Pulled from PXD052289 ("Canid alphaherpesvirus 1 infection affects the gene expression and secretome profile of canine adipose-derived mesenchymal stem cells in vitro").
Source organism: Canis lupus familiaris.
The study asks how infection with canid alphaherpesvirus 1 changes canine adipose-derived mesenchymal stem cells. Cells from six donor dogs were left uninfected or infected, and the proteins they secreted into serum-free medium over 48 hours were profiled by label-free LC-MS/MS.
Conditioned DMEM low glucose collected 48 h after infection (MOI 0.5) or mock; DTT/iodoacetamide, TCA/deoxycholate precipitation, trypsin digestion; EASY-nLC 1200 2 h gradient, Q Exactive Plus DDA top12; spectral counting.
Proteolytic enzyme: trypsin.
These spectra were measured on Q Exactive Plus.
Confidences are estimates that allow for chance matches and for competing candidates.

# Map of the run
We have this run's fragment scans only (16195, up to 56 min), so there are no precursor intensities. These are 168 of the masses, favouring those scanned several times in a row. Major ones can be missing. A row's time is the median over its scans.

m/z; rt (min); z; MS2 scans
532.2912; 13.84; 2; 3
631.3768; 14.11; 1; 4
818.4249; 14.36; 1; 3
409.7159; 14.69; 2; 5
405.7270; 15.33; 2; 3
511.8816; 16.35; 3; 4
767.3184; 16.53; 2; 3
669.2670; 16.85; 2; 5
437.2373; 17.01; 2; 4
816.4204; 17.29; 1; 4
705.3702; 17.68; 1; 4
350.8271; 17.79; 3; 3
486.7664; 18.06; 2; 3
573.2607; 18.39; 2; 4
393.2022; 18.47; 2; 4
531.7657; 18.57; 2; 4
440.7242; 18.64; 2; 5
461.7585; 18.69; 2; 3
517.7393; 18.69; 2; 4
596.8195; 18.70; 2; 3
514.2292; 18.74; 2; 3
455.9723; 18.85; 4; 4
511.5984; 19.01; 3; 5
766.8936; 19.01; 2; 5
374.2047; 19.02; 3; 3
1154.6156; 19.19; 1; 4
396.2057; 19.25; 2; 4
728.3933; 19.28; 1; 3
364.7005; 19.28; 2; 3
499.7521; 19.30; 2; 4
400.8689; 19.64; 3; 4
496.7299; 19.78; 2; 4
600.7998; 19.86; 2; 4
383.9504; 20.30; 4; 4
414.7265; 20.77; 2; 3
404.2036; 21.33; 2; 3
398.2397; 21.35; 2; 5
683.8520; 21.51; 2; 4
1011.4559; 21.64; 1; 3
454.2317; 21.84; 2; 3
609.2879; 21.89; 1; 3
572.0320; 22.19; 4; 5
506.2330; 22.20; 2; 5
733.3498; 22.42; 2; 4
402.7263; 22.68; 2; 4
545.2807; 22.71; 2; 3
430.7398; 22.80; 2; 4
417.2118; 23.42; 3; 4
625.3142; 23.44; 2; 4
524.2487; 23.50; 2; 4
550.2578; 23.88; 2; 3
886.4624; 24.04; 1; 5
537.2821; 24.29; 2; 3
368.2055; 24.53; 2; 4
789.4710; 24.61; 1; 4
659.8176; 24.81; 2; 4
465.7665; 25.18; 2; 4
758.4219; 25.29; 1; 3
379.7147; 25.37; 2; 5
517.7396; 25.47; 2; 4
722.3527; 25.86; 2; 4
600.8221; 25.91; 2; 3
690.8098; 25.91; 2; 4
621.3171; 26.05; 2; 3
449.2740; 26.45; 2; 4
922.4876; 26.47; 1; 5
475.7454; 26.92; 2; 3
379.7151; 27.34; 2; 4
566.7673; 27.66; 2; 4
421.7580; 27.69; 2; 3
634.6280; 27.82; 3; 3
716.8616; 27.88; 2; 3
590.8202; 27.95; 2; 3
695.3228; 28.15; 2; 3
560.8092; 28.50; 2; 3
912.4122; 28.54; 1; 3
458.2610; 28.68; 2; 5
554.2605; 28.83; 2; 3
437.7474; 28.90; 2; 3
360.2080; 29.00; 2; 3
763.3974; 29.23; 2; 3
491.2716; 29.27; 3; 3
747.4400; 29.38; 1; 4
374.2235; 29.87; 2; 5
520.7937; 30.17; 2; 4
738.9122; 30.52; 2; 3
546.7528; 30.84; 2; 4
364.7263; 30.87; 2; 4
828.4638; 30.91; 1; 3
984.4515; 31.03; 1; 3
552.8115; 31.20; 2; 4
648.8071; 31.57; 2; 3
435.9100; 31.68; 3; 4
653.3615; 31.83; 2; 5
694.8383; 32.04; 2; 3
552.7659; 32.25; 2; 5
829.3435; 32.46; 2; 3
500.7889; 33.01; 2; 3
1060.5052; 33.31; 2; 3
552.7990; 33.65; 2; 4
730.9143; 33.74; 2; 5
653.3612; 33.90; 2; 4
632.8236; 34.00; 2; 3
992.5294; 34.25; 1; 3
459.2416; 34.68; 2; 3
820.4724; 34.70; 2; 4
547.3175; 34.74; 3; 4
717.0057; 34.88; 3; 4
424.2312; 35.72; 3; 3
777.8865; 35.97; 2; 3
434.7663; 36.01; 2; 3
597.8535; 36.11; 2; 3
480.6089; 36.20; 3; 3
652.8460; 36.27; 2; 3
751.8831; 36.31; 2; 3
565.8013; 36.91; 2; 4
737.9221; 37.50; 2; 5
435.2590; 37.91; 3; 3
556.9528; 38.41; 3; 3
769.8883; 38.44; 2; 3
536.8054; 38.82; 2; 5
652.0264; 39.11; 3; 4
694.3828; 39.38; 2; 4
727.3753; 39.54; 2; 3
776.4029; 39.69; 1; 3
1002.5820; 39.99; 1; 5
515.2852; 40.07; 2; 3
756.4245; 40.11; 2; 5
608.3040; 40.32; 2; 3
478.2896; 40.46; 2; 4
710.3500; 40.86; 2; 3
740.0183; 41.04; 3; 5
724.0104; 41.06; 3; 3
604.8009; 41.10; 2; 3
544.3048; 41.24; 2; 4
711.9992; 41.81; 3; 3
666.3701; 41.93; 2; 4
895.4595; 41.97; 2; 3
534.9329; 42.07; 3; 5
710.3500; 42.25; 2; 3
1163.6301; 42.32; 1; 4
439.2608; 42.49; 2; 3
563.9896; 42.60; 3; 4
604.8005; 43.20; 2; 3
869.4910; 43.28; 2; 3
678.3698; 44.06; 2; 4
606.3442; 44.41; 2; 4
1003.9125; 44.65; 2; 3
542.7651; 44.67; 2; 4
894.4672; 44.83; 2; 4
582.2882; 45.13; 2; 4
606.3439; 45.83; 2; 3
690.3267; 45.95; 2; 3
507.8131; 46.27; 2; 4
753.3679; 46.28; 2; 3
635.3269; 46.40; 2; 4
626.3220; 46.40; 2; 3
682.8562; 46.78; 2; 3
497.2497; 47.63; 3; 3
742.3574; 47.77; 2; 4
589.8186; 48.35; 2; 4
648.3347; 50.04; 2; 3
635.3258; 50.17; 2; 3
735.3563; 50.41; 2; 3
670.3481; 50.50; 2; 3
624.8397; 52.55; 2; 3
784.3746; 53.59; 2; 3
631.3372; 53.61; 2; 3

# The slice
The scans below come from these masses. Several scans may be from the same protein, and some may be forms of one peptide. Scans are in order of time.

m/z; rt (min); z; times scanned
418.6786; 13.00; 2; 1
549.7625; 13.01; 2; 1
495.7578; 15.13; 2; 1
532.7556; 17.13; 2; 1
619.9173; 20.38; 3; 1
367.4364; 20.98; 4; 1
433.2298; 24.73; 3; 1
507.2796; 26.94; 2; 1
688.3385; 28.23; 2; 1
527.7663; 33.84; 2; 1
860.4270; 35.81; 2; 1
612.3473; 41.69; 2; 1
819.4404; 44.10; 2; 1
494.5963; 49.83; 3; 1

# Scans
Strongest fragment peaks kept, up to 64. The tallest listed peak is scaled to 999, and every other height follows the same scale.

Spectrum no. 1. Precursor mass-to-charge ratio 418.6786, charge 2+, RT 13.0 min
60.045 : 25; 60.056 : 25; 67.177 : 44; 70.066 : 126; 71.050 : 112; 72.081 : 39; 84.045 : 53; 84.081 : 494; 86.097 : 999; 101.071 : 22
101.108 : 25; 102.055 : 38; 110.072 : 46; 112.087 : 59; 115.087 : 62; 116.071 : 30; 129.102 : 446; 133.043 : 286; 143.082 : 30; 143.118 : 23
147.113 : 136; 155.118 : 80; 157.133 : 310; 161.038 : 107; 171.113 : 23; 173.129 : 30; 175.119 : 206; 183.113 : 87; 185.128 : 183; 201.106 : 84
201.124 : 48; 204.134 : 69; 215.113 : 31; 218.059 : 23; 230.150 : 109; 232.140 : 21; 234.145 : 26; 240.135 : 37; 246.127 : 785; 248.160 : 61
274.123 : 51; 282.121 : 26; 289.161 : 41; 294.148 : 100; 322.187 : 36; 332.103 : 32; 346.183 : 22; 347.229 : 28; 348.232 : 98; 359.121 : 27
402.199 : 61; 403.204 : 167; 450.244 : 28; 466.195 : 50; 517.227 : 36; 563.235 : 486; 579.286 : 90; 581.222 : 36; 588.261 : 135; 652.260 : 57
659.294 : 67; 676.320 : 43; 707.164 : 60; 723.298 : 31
Peak assignments: {"175.12": "y1", "232.14": "y2", "346.18": "y3", "403.20": "y4", "563.24": "y5", "282.12": "y5^2+", "676.32": "y6", "274.12": "b2", "215.11": "y2-NH3", "659.29": "y6-NH3", "133.04": "a1", "246.13": "a2", "218.06": "internal C(cam)G", "332.10": "internal C(cam)GN", "86.10": "imm L/I", "112.09": "imm R-NH3"}
Shortlist: {"C(cam)IC(cam)GNGR": "high, 99%"}

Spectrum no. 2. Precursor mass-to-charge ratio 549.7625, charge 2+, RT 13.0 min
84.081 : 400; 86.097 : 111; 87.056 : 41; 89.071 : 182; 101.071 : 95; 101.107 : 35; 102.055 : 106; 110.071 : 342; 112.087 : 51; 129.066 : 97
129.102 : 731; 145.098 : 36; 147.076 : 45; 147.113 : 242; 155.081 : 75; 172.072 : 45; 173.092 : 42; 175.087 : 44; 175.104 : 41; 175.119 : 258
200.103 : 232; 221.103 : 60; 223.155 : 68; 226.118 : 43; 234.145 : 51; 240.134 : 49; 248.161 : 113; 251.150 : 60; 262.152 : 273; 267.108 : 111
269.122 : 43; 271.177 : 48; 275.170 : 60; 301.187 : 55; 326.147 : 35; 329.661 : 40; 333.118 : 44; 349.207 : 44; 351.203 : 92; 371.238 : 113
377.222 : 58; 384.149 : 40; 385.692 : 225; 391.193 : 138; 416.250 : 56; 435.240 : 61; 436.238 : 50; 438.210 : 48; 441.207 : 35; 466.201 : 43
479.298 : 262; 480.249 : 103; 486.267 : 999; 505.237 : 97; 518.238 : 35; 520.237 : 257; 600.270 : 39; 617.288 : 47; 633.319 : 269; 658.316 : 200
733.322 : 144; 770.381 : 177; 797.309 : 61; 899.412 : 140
Peak assignments: {"175.12": "y1", "262.15": "y2", "391.19": "y3", "520.24": "y4", "633.32": "y5", "770.38": "y6", "385.69": "y6^2+", "899.41": "y7", "200.10": "b2", "466.20": "b4", "441.21": "y7-H2O^2+", "505.24": "y8-H2O^2+", "438.21": "a4", "86.10": "imm L/I", "101.07": "imm Q", "102.06": "imm E", "110.07": "imm H", "112.09": "imm R-NH3"}
Shortlist: {"AQEHIEESR": "high, 99%"}

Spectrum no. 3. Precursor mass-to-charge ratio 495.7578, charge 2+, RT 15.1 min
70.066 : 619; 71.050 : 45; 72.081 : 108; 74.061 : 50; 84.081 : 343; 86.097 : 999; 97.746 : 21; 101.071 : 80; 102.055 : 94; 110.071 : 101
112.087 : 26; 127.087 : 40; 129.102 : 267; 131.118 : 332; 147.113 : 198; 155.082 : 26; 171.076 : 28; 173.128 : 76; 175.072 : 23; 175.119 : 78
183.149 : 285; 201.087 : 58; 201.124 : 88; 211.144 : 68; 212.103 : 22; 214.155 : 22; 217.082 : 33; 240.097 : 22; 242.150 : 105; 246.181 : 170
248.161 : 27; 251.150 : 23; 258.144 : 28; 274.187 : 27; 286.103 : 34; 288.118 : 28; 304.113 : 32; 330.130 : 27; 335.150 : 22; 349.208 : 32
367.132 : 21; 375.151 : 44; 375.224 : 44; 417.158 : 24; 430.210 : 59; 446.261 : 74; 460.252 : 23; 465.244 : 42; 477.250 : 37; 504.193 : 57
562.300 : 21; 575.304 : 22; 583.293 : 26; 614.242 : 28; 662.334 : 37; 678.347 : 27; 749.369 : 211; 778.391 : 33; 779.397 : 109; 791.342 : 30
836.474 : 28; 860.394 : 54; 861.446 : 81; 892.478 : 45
Peak assignments: {"147.11": "y1", "246.18": "y2", "375.22": "y3", "446.26": "y4", "575.30": "y5", "662.33": "y6", "749.37": "y7", "242.15": "b2", "129.10": "y1-H2O", "860.39": "y8-NH3", "430.21": "y8-H2O^2+", "214.16": "a2", "286.10": "internal SSE-H2O", "288.12": "internal SEA", "304.11": "internal SSE", "330.13": "internal EAE", "375.15": "internal SSEA", "72.08": "imm V", "84.08": "imm K-NH3", "86.10": "imm L/I", "101.07": "imm Q", "102.06": "imm E"}
Shortlist: {"LQSSEAEVK": "high, 99%"}

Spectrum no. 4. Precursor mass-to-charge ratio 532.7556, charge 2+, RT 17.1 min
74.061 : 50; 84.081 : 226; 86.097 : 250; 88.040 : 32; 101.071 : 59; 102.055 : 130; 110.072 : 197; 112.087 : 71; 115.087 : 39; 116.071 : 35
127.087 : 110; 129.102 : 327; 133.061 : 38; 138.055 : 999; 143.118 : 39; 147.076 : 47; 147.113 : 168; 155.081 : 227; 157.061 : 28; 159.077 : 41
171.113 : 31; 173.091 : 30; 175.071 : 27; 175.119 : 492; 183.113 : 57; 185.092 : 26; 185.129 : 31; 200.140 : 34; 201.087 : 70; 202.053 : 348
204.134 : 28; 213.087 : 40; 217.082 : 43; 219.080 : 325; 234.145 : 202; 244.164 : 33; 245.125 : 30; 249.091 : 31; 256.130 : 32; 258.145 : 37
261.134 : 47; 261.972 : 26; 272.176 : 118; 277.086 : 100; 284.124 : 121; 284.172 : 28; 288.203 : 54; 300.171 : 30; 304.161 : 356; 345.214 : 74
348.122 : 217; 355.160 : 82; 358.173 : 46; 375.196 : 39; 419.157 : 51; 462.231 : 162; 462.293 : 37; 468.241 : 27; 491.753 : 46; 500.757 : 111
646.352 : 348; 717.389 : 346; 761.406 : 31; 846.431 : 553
Peak assignments: {"175.12": "y1", "304.16": "y2", "375.20": "y3", "462.23": "y4", "646.35": "y6", "717.39": "y7", "846.43": "y8", "219.08": "b2", "348.12": "b3", "419.16": "b4", "358.17": "y3-NH3", "155.08": "b2-CH4SO", "284.12": "b3-CH4SO", "355.16": "b4-CH4SO", "500.76": "prec-CH4SO^2+", "86.10": "imm L/I", "102.06": "imm E", "112.09": "imm R-NH3"}
Shortlist: {"AM(ox)EALASAER": "high, 99%"}

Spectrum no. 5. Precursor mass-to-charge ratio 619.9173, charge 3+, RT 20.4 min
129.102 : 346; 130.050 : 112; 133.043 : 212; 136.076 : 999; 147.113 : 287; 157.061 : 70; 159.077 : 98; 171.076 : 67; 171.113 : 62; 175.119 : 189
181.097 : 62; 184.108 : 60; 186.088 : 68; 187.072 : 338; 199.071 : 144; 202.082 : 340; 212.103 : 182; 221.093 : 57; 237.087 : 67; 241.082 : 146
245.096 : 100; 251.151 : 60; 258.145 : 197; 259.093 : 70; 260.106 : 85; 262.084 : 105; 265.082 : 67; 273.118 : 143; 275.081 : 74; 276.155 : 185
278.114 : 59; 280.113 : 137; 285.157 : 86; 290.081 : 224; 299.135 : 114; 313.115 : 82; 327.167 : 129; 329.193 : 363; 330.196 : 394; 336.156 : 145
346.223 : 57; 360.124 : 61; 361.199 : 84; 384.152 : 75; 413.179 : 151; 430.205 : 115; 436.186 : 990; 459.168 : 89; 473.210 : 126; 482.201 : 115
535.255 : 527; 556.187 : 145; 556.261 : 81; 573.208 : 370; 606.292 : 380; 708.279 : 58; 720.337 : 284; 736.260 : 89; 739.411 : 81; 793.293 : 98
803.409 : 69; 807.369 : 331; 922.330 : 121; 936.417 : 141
Peak assignments: {"147.11": "y1", "276.16": "y2", "436.19": "y3", "535.26": "y4", "606.29": "y5", "720.34": "y6", "807.37": "y7", "936.42": "y8", "212.10": "b2", "299.14": "b3", "413.18": "b4", "573.21": "b5", "793.29": "b7", "922.33": "b8", "129.10": "y1-H2O", "258.15": "y2-H2O", "556.19": "b5-NH3", "184.11": "a2", "159.08": "internal GE-CO", "171.11": "internal AV", "186.09": "internal NA", "187.07": "internal GE", "202.08": "internal SN", "221.09": "internal YG", "241.08": "internal EE-H2O", "259.09": "internal EE", "260.11": "internal VC(cam)", "262.08": "internal C(cam)E-CO", "273.12": "internal SNA", "275.08": "internal NC(cam)", "285.16": "internal NAV", "290.08": "internal C(cam)E", "459.17": "internal PSNC(cam)", "133.04": "imm C(cam)", "136.08": "imm Y"}
Shortlist: {"NPSNC(cam)YGEESNAVC(cam)EK": "high, 99%"}

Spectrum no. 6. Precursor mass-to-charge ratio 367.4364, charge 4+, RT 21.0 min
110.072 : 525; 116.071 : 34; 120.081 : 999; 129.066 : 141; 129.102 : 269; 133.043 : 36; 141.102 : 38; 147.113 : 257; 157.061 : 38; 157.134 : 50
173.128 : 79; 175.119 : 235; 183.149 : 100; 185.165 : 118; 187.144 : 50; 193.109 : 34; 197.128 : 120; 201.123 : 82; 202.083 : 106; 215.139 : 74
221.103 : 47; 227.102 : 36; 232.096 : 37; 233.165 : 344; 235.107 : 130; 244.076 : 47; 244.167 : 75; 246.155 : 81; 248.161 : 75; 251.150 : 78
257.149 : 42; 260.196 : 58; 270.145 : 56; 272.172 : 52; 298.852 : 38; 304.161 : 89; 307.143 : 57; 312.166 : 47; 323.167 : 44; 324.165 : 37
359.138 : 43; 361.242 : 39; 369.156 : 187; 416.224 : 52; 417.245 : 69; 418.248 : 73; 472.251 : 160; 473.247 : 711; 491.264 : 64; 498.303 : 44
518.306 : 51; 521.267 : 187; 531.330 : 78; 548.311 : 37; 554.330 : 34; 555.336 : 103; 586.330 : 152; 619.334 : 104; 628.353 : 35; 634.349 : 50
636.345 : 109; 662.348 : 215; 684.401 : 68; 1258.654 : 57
Peak assignments: {"147.11": "y1", "248.16": "y2", "361.24": "y3", "498.30": "y4", "684.40": "y6", "298.85": "y8^3+", "129.10": "y1-H2O", "116.07": "y2-NH3^2+", "110.07": "imm H", "133.04": "imm C(cam)"}
Shortlist: {"QC(cam)M(ox)HPLSVHLTK": "fairly high, 90%"}

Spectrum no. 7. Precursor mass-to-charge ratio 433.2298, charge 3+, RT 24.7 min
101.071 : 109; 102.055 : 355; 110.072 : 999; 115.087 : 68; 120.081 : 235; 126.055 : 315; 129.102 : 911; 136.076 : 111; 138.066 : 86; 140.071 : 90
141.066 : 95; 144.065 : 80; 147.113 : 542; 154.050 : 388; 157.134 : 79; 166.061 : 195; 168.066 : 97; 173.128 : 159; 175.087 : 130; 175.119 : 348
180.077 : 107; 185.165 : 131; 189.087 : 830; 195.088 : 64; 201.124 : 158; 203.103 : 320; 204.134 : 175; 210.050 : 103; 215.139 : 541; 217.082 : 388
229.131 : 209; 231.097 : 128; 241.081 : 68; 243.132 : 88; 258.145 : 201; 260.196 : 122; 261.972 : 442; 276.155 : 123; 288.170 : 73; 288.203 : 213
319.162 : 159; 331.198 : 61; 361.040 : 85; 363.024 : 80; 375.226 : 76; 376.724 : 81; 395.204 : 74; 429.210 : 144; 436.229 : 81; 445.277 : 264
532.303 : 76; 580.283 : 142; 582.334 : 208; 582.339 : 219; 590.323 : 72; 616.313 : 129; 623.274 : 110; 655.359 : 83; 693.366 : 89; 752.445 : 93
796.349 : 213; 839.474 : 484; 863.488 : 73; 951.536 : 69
Peak assignments: {"147.11": "y1", "260.20": "y2", "445.28": "y4", "582.33": "y5", "752.45": "y7", "376.72": "y7^2+", "839.47": "y8", "217.08": "b2", "129.10": "y1-H2O", "532.30": "y10-H2O^2+", "189.09": "a2", "258.15": "internal LSG", "395.20": "internal SGLH", "436.23": "internal LHGQ", "101.07": "imm Q", "102.06": "imm E", "110.07": "imm H"}
Shortlist: {"SEELSGLHGQLK": "high, 99%"}

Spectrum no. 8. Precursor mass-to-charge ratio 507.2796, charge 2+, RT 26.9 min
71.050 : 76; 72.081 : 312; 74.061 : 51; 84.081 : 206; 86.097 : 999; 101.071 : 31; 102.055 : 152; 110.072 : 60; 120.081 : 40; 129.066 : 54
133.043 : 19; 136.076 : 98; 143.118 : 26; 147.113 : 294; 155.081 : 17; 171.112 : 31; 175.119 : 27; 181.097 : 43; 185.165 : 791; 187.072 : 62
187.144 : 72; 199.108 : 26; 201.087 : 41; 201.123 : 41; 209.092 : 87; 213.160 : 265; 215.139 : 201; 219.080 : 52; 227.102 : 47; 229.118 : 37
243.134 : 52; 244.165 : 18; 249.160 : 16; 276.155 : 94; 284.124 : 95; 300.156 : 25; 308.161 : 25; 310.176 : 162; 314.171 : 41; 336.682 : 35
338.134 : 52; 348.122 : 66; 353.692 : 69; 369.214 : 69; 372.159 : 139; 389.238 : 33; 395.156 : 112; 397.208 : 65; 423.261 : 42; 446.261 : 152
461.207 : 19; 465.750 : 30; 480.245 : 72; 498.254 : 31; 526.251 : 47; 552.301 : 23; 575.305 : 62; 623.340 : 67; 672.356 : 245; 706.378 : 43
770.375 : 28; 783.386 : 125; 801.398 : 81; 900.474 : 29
Peak assignments: {"147.11": "y1", "276.16": "y2", "389.24": "y3", "446.26": "y4", "575.31": "y5", "672.36": "y6", "336.68": "y6^2+", "801.40": "y7", "900.47": "y8", "213.16": "b2", "783.39": "y7-H2O", "185.17": "a2", "143.12": "internal GL-CO", "171.11": "internal GL", "187.07": "internal EG", "199.11": "internal EP-CO", "201.12": "internal VE-CO", "209.09": "internal EP-H2O", "215.14": "internal LE-CO", "227.10": "internal EP", "229.12": "internal VE", "243.13": "internal LE", "284.12": "internal PEG", "300.16": "internal EGL", "397.21": "internal PEGL", "526.25": "internal PEGLE", "72.08": "imm V", "84.08": "imm K-NH3", "86.10": "imm L/I", "102.06": "imm E"}
Shortlist: {"LVEPEGLEK": "fairly high, 85%", "LVEPEGIEK": "very low, 15%"}
Leucine and isoleucine cannot be told apart here.

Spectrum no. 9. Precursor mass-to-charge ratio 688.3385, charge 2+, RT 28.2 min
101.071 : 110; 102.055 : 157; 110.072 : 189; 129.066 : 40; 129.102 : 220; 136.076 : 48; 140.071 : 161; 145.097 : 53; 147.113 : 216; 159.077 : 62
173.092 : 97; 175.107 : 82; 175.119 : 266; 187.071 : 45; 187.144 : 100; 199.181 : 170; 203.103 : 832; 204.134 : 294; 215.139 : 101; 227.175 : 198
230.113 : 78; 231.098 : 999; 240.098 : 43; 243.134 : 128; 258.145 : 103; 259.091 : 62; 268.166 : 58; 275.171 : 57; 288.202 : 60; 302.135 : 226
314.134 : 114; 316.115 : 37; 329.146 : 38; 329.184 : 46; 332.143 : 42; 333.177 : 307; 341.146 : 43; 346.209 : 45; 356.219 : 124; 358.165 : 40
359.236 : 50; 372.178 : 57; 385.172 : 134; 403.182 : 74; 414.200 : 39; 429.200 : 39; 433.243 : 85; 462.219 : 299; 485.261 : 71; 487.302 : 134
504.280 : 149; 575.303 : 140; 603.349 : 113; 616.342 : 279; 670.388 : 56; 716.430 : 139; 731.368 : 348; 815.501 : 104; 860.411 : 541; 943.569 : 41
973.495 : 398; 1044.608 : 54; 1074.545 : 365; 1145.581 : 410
Peak assignments: {"175.12": "y1", "288.20": "y2", "359.24": "y3", "487.30": "y4", "616.34": "y5", "731.37": "y6", "860.41": "y7", "973.50": "y8", "1074.55": "y9", "1145.58": "y10", "231.10": "b2", "302.14": "b3", "403.18": "b4", "385.17": "b4-H2O", "203.10": "a2", "145.10": "internal AT-CO", "173.09": "internal AT", "187.14": "internal TL-CO", "215.14": "internal TL", "243.13": "internal LE", "329.15": "internal EQA", "101.07": "imm Q", "102.06": "imm E"}
Shortlist: {"TEATLEDEQALR": "high, 99%"}

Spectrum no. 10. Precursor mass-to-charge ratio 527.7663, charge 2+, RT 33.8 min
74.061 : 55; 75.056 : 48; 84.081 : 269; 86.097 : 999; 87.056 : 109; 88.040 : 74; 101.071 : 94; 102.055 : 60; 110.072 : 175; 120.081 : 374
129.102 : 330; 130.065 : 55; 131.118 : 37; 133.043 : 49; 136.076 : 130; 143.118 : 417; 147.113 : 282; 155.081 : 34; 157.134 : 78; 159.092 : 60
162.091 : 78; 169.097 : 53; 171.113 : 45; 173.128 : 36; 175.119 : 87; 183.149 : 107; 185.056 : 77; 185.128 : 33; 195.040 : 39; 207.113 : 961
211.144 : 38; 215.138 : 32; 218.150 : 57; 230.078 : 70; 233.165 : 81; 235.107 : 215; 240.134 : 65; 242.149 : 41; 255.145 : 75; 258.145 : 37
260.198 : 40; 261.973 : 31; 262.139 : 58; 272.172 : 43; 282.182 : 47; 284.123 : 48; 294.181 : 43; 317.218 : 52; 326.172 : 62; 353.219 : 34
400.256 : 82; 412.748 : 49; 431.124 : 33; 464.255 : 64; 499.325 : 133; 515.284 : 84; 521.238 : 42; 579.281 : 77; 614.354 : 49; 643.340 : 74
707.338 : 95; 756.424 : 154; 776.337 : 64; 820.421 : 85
Peak assignments: {"147.11": "y1", "260.20": "y2", "317.22": "y3", "464.26": "y4", "579.28": "y5", "707.34": "y6", "820.42": "y7", "235.11": "b2", "129.10": "y1-H2O", "400.26": "y4-CH4SO", "515.28": "y5-CH4SO", "643.34": "y6-CH4SO", "756.42": "y7-CH4SO", "207.11": "a2", "143.12": "internal GL-CO", "171.11": "internal GL", "242.15": "internal LQ", "84.08": "imm K-NH3", "86.10": "imm L/I", "88.04": "imm D", "101.07": "imm Q", "120.08": "imm F"}
Shortlist: {"SFLQDM(ox)GLK": "high, 99%"}

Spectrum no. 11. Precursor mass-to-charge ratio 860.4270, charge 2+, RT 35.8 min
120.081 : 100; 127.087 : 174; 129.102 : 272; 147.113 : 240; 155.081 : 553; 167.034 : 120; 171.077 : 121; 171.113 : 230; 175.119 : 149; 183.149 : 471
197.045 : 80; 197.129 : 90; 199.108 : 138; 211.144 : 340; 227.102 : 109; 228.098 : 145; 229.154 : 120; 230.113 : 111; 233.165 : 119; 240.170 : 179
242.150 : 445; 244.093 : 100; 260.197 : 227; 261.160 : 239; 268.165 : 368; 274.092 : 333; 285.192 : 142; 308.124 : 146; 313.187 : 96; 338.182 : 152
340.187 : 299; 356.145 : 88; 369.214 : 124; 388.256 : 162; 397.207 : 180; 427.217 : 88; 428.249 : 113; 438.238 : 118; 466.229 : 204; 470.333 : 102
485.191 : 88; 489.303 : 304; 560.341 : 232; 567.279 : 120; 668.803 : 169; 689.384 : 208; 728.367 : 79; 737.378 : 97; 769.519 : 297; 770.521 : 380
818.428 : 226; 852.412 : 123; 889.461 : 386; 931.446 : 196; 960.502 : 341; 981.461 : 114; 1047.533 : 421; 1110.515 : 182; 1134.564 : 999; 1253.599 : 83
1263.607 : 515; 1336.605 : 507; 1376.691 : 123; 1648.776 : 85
Peak assignments: {"147.11": "y1", "260.20": "y2", "388.26": "y3", "489.30": "y4", "560.34": "y5", "689.38": "y6", "818.43": "y7", "889.46": "y8", "960.50": "y9", "1047.53": "y10", "1134.56": "y11", "1263.61": "y12", "1376.69": "y13", "737.38": "y14^2+", "129.10": "y1-H2O", "728.37": "y14-H2O^2+", "171.08": "b2-H2O", "228.10": "b3-H2O", "438.24": "b5-H2O", "567.28": "b6-H2O", "230.11": "internal SAA", "268.17": "internal GPL", "340.19": "internal PLE", "369.21": "internal TGPL", "397.21": "internal GPLE", "427.22": "internal PLES"}
Shortlist: {"STGPLESSAAEEATQLK picked at isotope +1": "high, 99%"}

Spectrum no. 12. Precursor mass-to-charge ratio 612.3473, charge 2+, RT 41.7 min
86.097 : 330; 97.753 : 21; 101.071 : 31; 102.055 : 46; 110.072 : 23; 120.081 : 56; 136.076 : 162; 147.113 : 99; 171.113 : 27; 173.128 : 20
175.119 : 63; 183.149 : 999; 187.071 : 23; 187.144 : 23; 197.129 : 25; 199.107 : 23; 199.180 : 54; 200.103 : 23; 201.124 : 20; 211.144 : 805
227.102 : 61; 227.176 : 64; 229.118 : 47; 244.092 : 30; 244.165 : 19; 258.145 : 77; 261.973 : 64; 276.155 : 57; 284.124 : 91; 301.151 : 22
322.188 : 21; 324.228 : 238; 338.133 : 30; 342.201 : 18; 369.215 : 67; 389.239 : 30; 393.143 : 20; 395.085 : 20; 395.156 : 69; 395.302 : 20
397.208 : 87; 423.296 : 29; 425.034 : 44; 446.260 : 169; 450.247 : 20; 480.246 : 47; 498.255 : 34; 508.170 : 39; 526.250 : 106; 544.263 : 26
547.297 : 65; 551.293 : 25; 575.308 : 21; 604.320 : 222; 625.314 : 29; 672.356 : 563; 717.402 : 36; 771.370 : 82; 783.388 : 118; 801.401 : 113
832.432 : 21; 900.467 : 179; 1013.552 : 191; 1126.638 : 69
Against scan 8, this peptide measures about 210.14 Da heavier. The peaks in common include that scan's y1, y2, y3, y4, y5, y6, y7 and y8. Moved by the same mass: that scan's b2 to 423.30 (b4 here).
Peak assignments: {"147.11": "y1", "276.16": "y2", "389.24": "y3", "446.26": "y4", "575.31": "y5", "672.36": "y6", "801.40": "y7", "900.47": "y8", "1013.55": "y9", "1126.64": "y10", "211.14": "b2", "324.23": "b3", "423.30": "b4", "258.15": "y2-H2O", "783.39": "y7-H2O", "183.15": "a2", "395.30": "a4", "171.11": "internal GL", "187.07": "internal EG", "199.11": "internal EP-CO", "199.18": "internal LL-CO", "201.12": "internal VE-CO", "227.10": "internal EP", "227.18": "internal LL", "229.12": "internal VE", "284.12": "internal PEG", "342.20": "internal LVE", "397.21": "internal PEGL", "526.25": "internal PEGLE", "86.10": "imm L/I", "102.06": "imm E"}
Shortlist: {"PLLVEPEGLEK": "fairly high, 85%", "PLLVEPEGIEK": "very low, 15%"}
Leucine and isoleucine cannot be told apart here.

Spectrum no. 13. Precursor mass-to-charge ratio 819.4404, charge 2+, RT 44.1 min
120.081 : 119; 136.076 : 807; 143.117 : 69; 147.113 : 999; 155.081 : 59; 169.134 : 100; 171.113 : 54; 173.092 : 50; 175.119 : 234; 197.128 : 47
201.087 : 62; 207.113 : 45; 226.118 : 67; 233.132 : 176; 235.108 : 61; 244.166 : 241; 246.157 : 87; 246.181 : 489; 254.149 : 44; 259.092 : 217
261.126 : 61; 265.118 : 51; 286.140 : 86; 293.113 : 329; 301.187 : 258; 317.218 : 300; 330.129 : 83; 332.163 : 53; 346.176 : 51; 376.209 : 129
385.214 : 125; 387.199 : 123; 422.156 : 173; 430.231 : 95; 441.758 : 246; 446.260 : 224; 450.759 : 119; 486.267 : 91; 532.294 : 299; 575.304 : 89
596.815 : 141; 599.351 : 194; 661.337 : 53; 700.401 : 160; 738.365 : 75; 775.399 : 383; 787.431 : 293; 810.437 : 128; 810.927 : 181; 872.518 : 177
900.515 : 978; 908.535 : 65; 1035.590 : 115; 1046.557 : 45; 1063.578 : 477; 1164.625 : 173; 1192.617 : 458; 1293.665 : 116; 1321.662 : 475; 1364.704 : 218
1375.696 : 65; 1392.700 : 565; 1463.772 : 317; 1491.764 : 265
Peak assignments: {"147.11": "y1", "246.18": "y2", "317.22": "y3", "446.26": "y4", "575.30": "y5", "738.37": "y6", "387.20": "b3", "486.27": "b4", "599.35": "b5", "700.40": "b6", "787.43": "b7", "900.52": "b8", "450.76": "b8^2+", "1063.58": "b9", "532.29": "b9^2+", "1192.62": "b10", "596.82": "b10^2+", "1321.66": "b11", "661.34": "b11^2+", "1392.70": "b12", "1491.76": "b13", "1463.77": "y13-H2O", "385.21": "b7-H2O^2+", "441.76": "b8-H2O^2+", "1046.56": "b9-NH3", "872.52": "a8", "1035.59": "a9", "1164.63": "a10", "1293.67": "a11", "1364.70": "a12", "810.44": "prec-H2O^2+", "810.93": "prec-NH3^2+", "143.12": "internal AV-CO", "171.11": "internal AV", "173.09": "internal EA-CO", "201.09": "internal EA", "259.09": "internal EE", "265.12": "internal YE-CO", "293.11": "internal YE", "330.13": "internal EEA", "422.16": "internal YEE", "136.08": "imm Y"}
Shortlist: {"RTEVLTSLYEEAVK": "high, 99%"}

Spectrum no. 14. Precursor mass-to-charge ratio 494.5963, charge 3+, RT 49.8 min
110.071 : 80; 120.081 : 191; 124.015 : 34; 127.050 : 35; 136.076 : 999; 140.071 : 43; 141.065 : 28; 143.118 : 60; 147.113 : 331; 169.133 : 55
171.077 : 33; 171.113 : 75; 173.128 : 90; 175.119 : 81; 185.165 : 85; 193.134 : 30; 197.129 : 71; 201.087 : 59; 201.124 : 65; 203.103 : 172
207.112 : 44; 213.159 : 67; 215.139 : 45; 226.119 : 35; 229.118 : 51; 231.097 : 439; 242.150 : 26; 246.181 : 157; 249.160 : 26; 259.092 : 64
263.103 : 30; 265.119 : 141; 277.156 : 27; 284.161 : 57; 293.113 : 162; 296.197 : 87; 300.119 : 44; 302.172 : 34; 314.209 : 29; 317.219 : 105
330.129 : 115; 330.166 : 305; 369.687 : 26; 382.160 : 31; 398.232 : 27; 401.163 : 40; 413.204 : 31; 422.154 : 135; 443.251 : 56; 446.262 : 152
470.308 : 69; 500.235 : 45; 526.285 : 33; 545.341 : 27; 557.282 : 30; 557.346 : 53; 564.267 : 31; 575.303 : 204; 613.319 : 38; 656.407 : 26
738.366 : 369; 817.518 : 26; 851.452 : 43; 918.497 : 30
Compared with scan 13, this peptide measures about 156.10 Da lighter. The peaks in common include scan 13's y1, y2, y3, y4, y5 and y6. Shifted by that mass: scan 13's b3 to 231.10 (b2 here), b4 to 330.17 (b3 here), b5 to 443.25 (b4 here).
Peak assignments: {"147.11": "y1", "246.18": "y2", "317.22": "y3", "446.26": "y4", "575.30": "y5", "738.37": "y6", "369.69": "y6^2+", "851.45": "y7", "231.10": "b2", "330.17": "b3", "443.25": "b4", "526.29": "b5-H2O", "613.32": "b6-H2O", "203.10": "a2", "302.17": "a3", "143.12": "internal AV-CO", "171.11": "internal AV", "173.13": "internal SL-CO", "185.17": "internal VL-CO", "197.13": "internal LT-H2O", "201.09": "internal EA", "201.12": "internal SL", "213.16": "internal VL", "215.14": "internal LT", "229.12": "internal EV", "249.16": "internal LY-CO", "259.09": "internal EE", "265.12": "internal YE-CO", "277.16": "internal LY", "293.11": "internal YE", "296.20": "internal VLT-H2O", "314.21": "internal VLT", "330.13": "internal EEA", "422.15": "internal YEE", "136.08": "imm Y"}
Shortlist: {"TEVLTSLYEEAVK": "high, 99%"}

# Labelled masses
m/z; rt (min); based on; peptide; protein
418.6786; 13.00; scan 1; C(cam)IC(cam)GNGR; A2M of Bos taurus, a contaminant
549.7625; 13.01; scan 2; AQEHIEESR; FAP
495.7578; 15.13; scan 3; LQSSEAEVK; RRBP1
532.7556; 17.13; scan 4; AM(ox)EALASAER; RRBP1
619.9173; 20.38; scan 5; NPSNC(cam)YGEESNAVC(cam)EK; A2M of Bos taurus, a contaminant
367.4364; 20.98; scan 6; QC(cam)M(ox)HPLSVHLTK; LTBP1
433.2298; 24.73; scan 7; SEELSGLHGQLK; RRBP1
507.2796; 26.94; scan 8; LVEPEGLEK; A2M of Bos taurus, a contaminant
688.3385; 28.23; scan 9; TEATLEDEQALR; RRBP1
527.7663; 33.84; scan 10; SFLQDM(ox)GLK; A2M of Bos taurus, a contaminant
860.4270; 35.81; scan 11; STGPLESSAAEEATQLK picked at isotope +1; RRBP1
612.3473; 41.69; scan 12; PLLVEPEGLEK; A2M of Bos taurus, a contaminant
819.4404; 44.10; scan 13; RTEVLTSLYEEAVK; A2M of Bos taurus, a contaminant
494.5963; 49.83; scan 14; TEVLTSLYEEAVK; A2M of Bos taurus, a contaminant

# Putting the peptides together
- Scans 1, 5, 8, 10, 12, 13 and 14: 7 peptides of Alpha-2-macroglobulin (A2M, Q7SIH1, Bos taurus), a common contaminant. These scans cover residues 274-289, 670-678, 848-854, 903-913 and 1200-1213 of its 1510 residues.
- Scans 3, 4, 7, 9 and 11: 5 peptides of Ribosome-binding protein 1 (RRBP1, Q28298). These scans cover residues 1054-1062, 1065-1076, 1156-1165, 1422-1433 and 1459-1475 of its 1534 residues.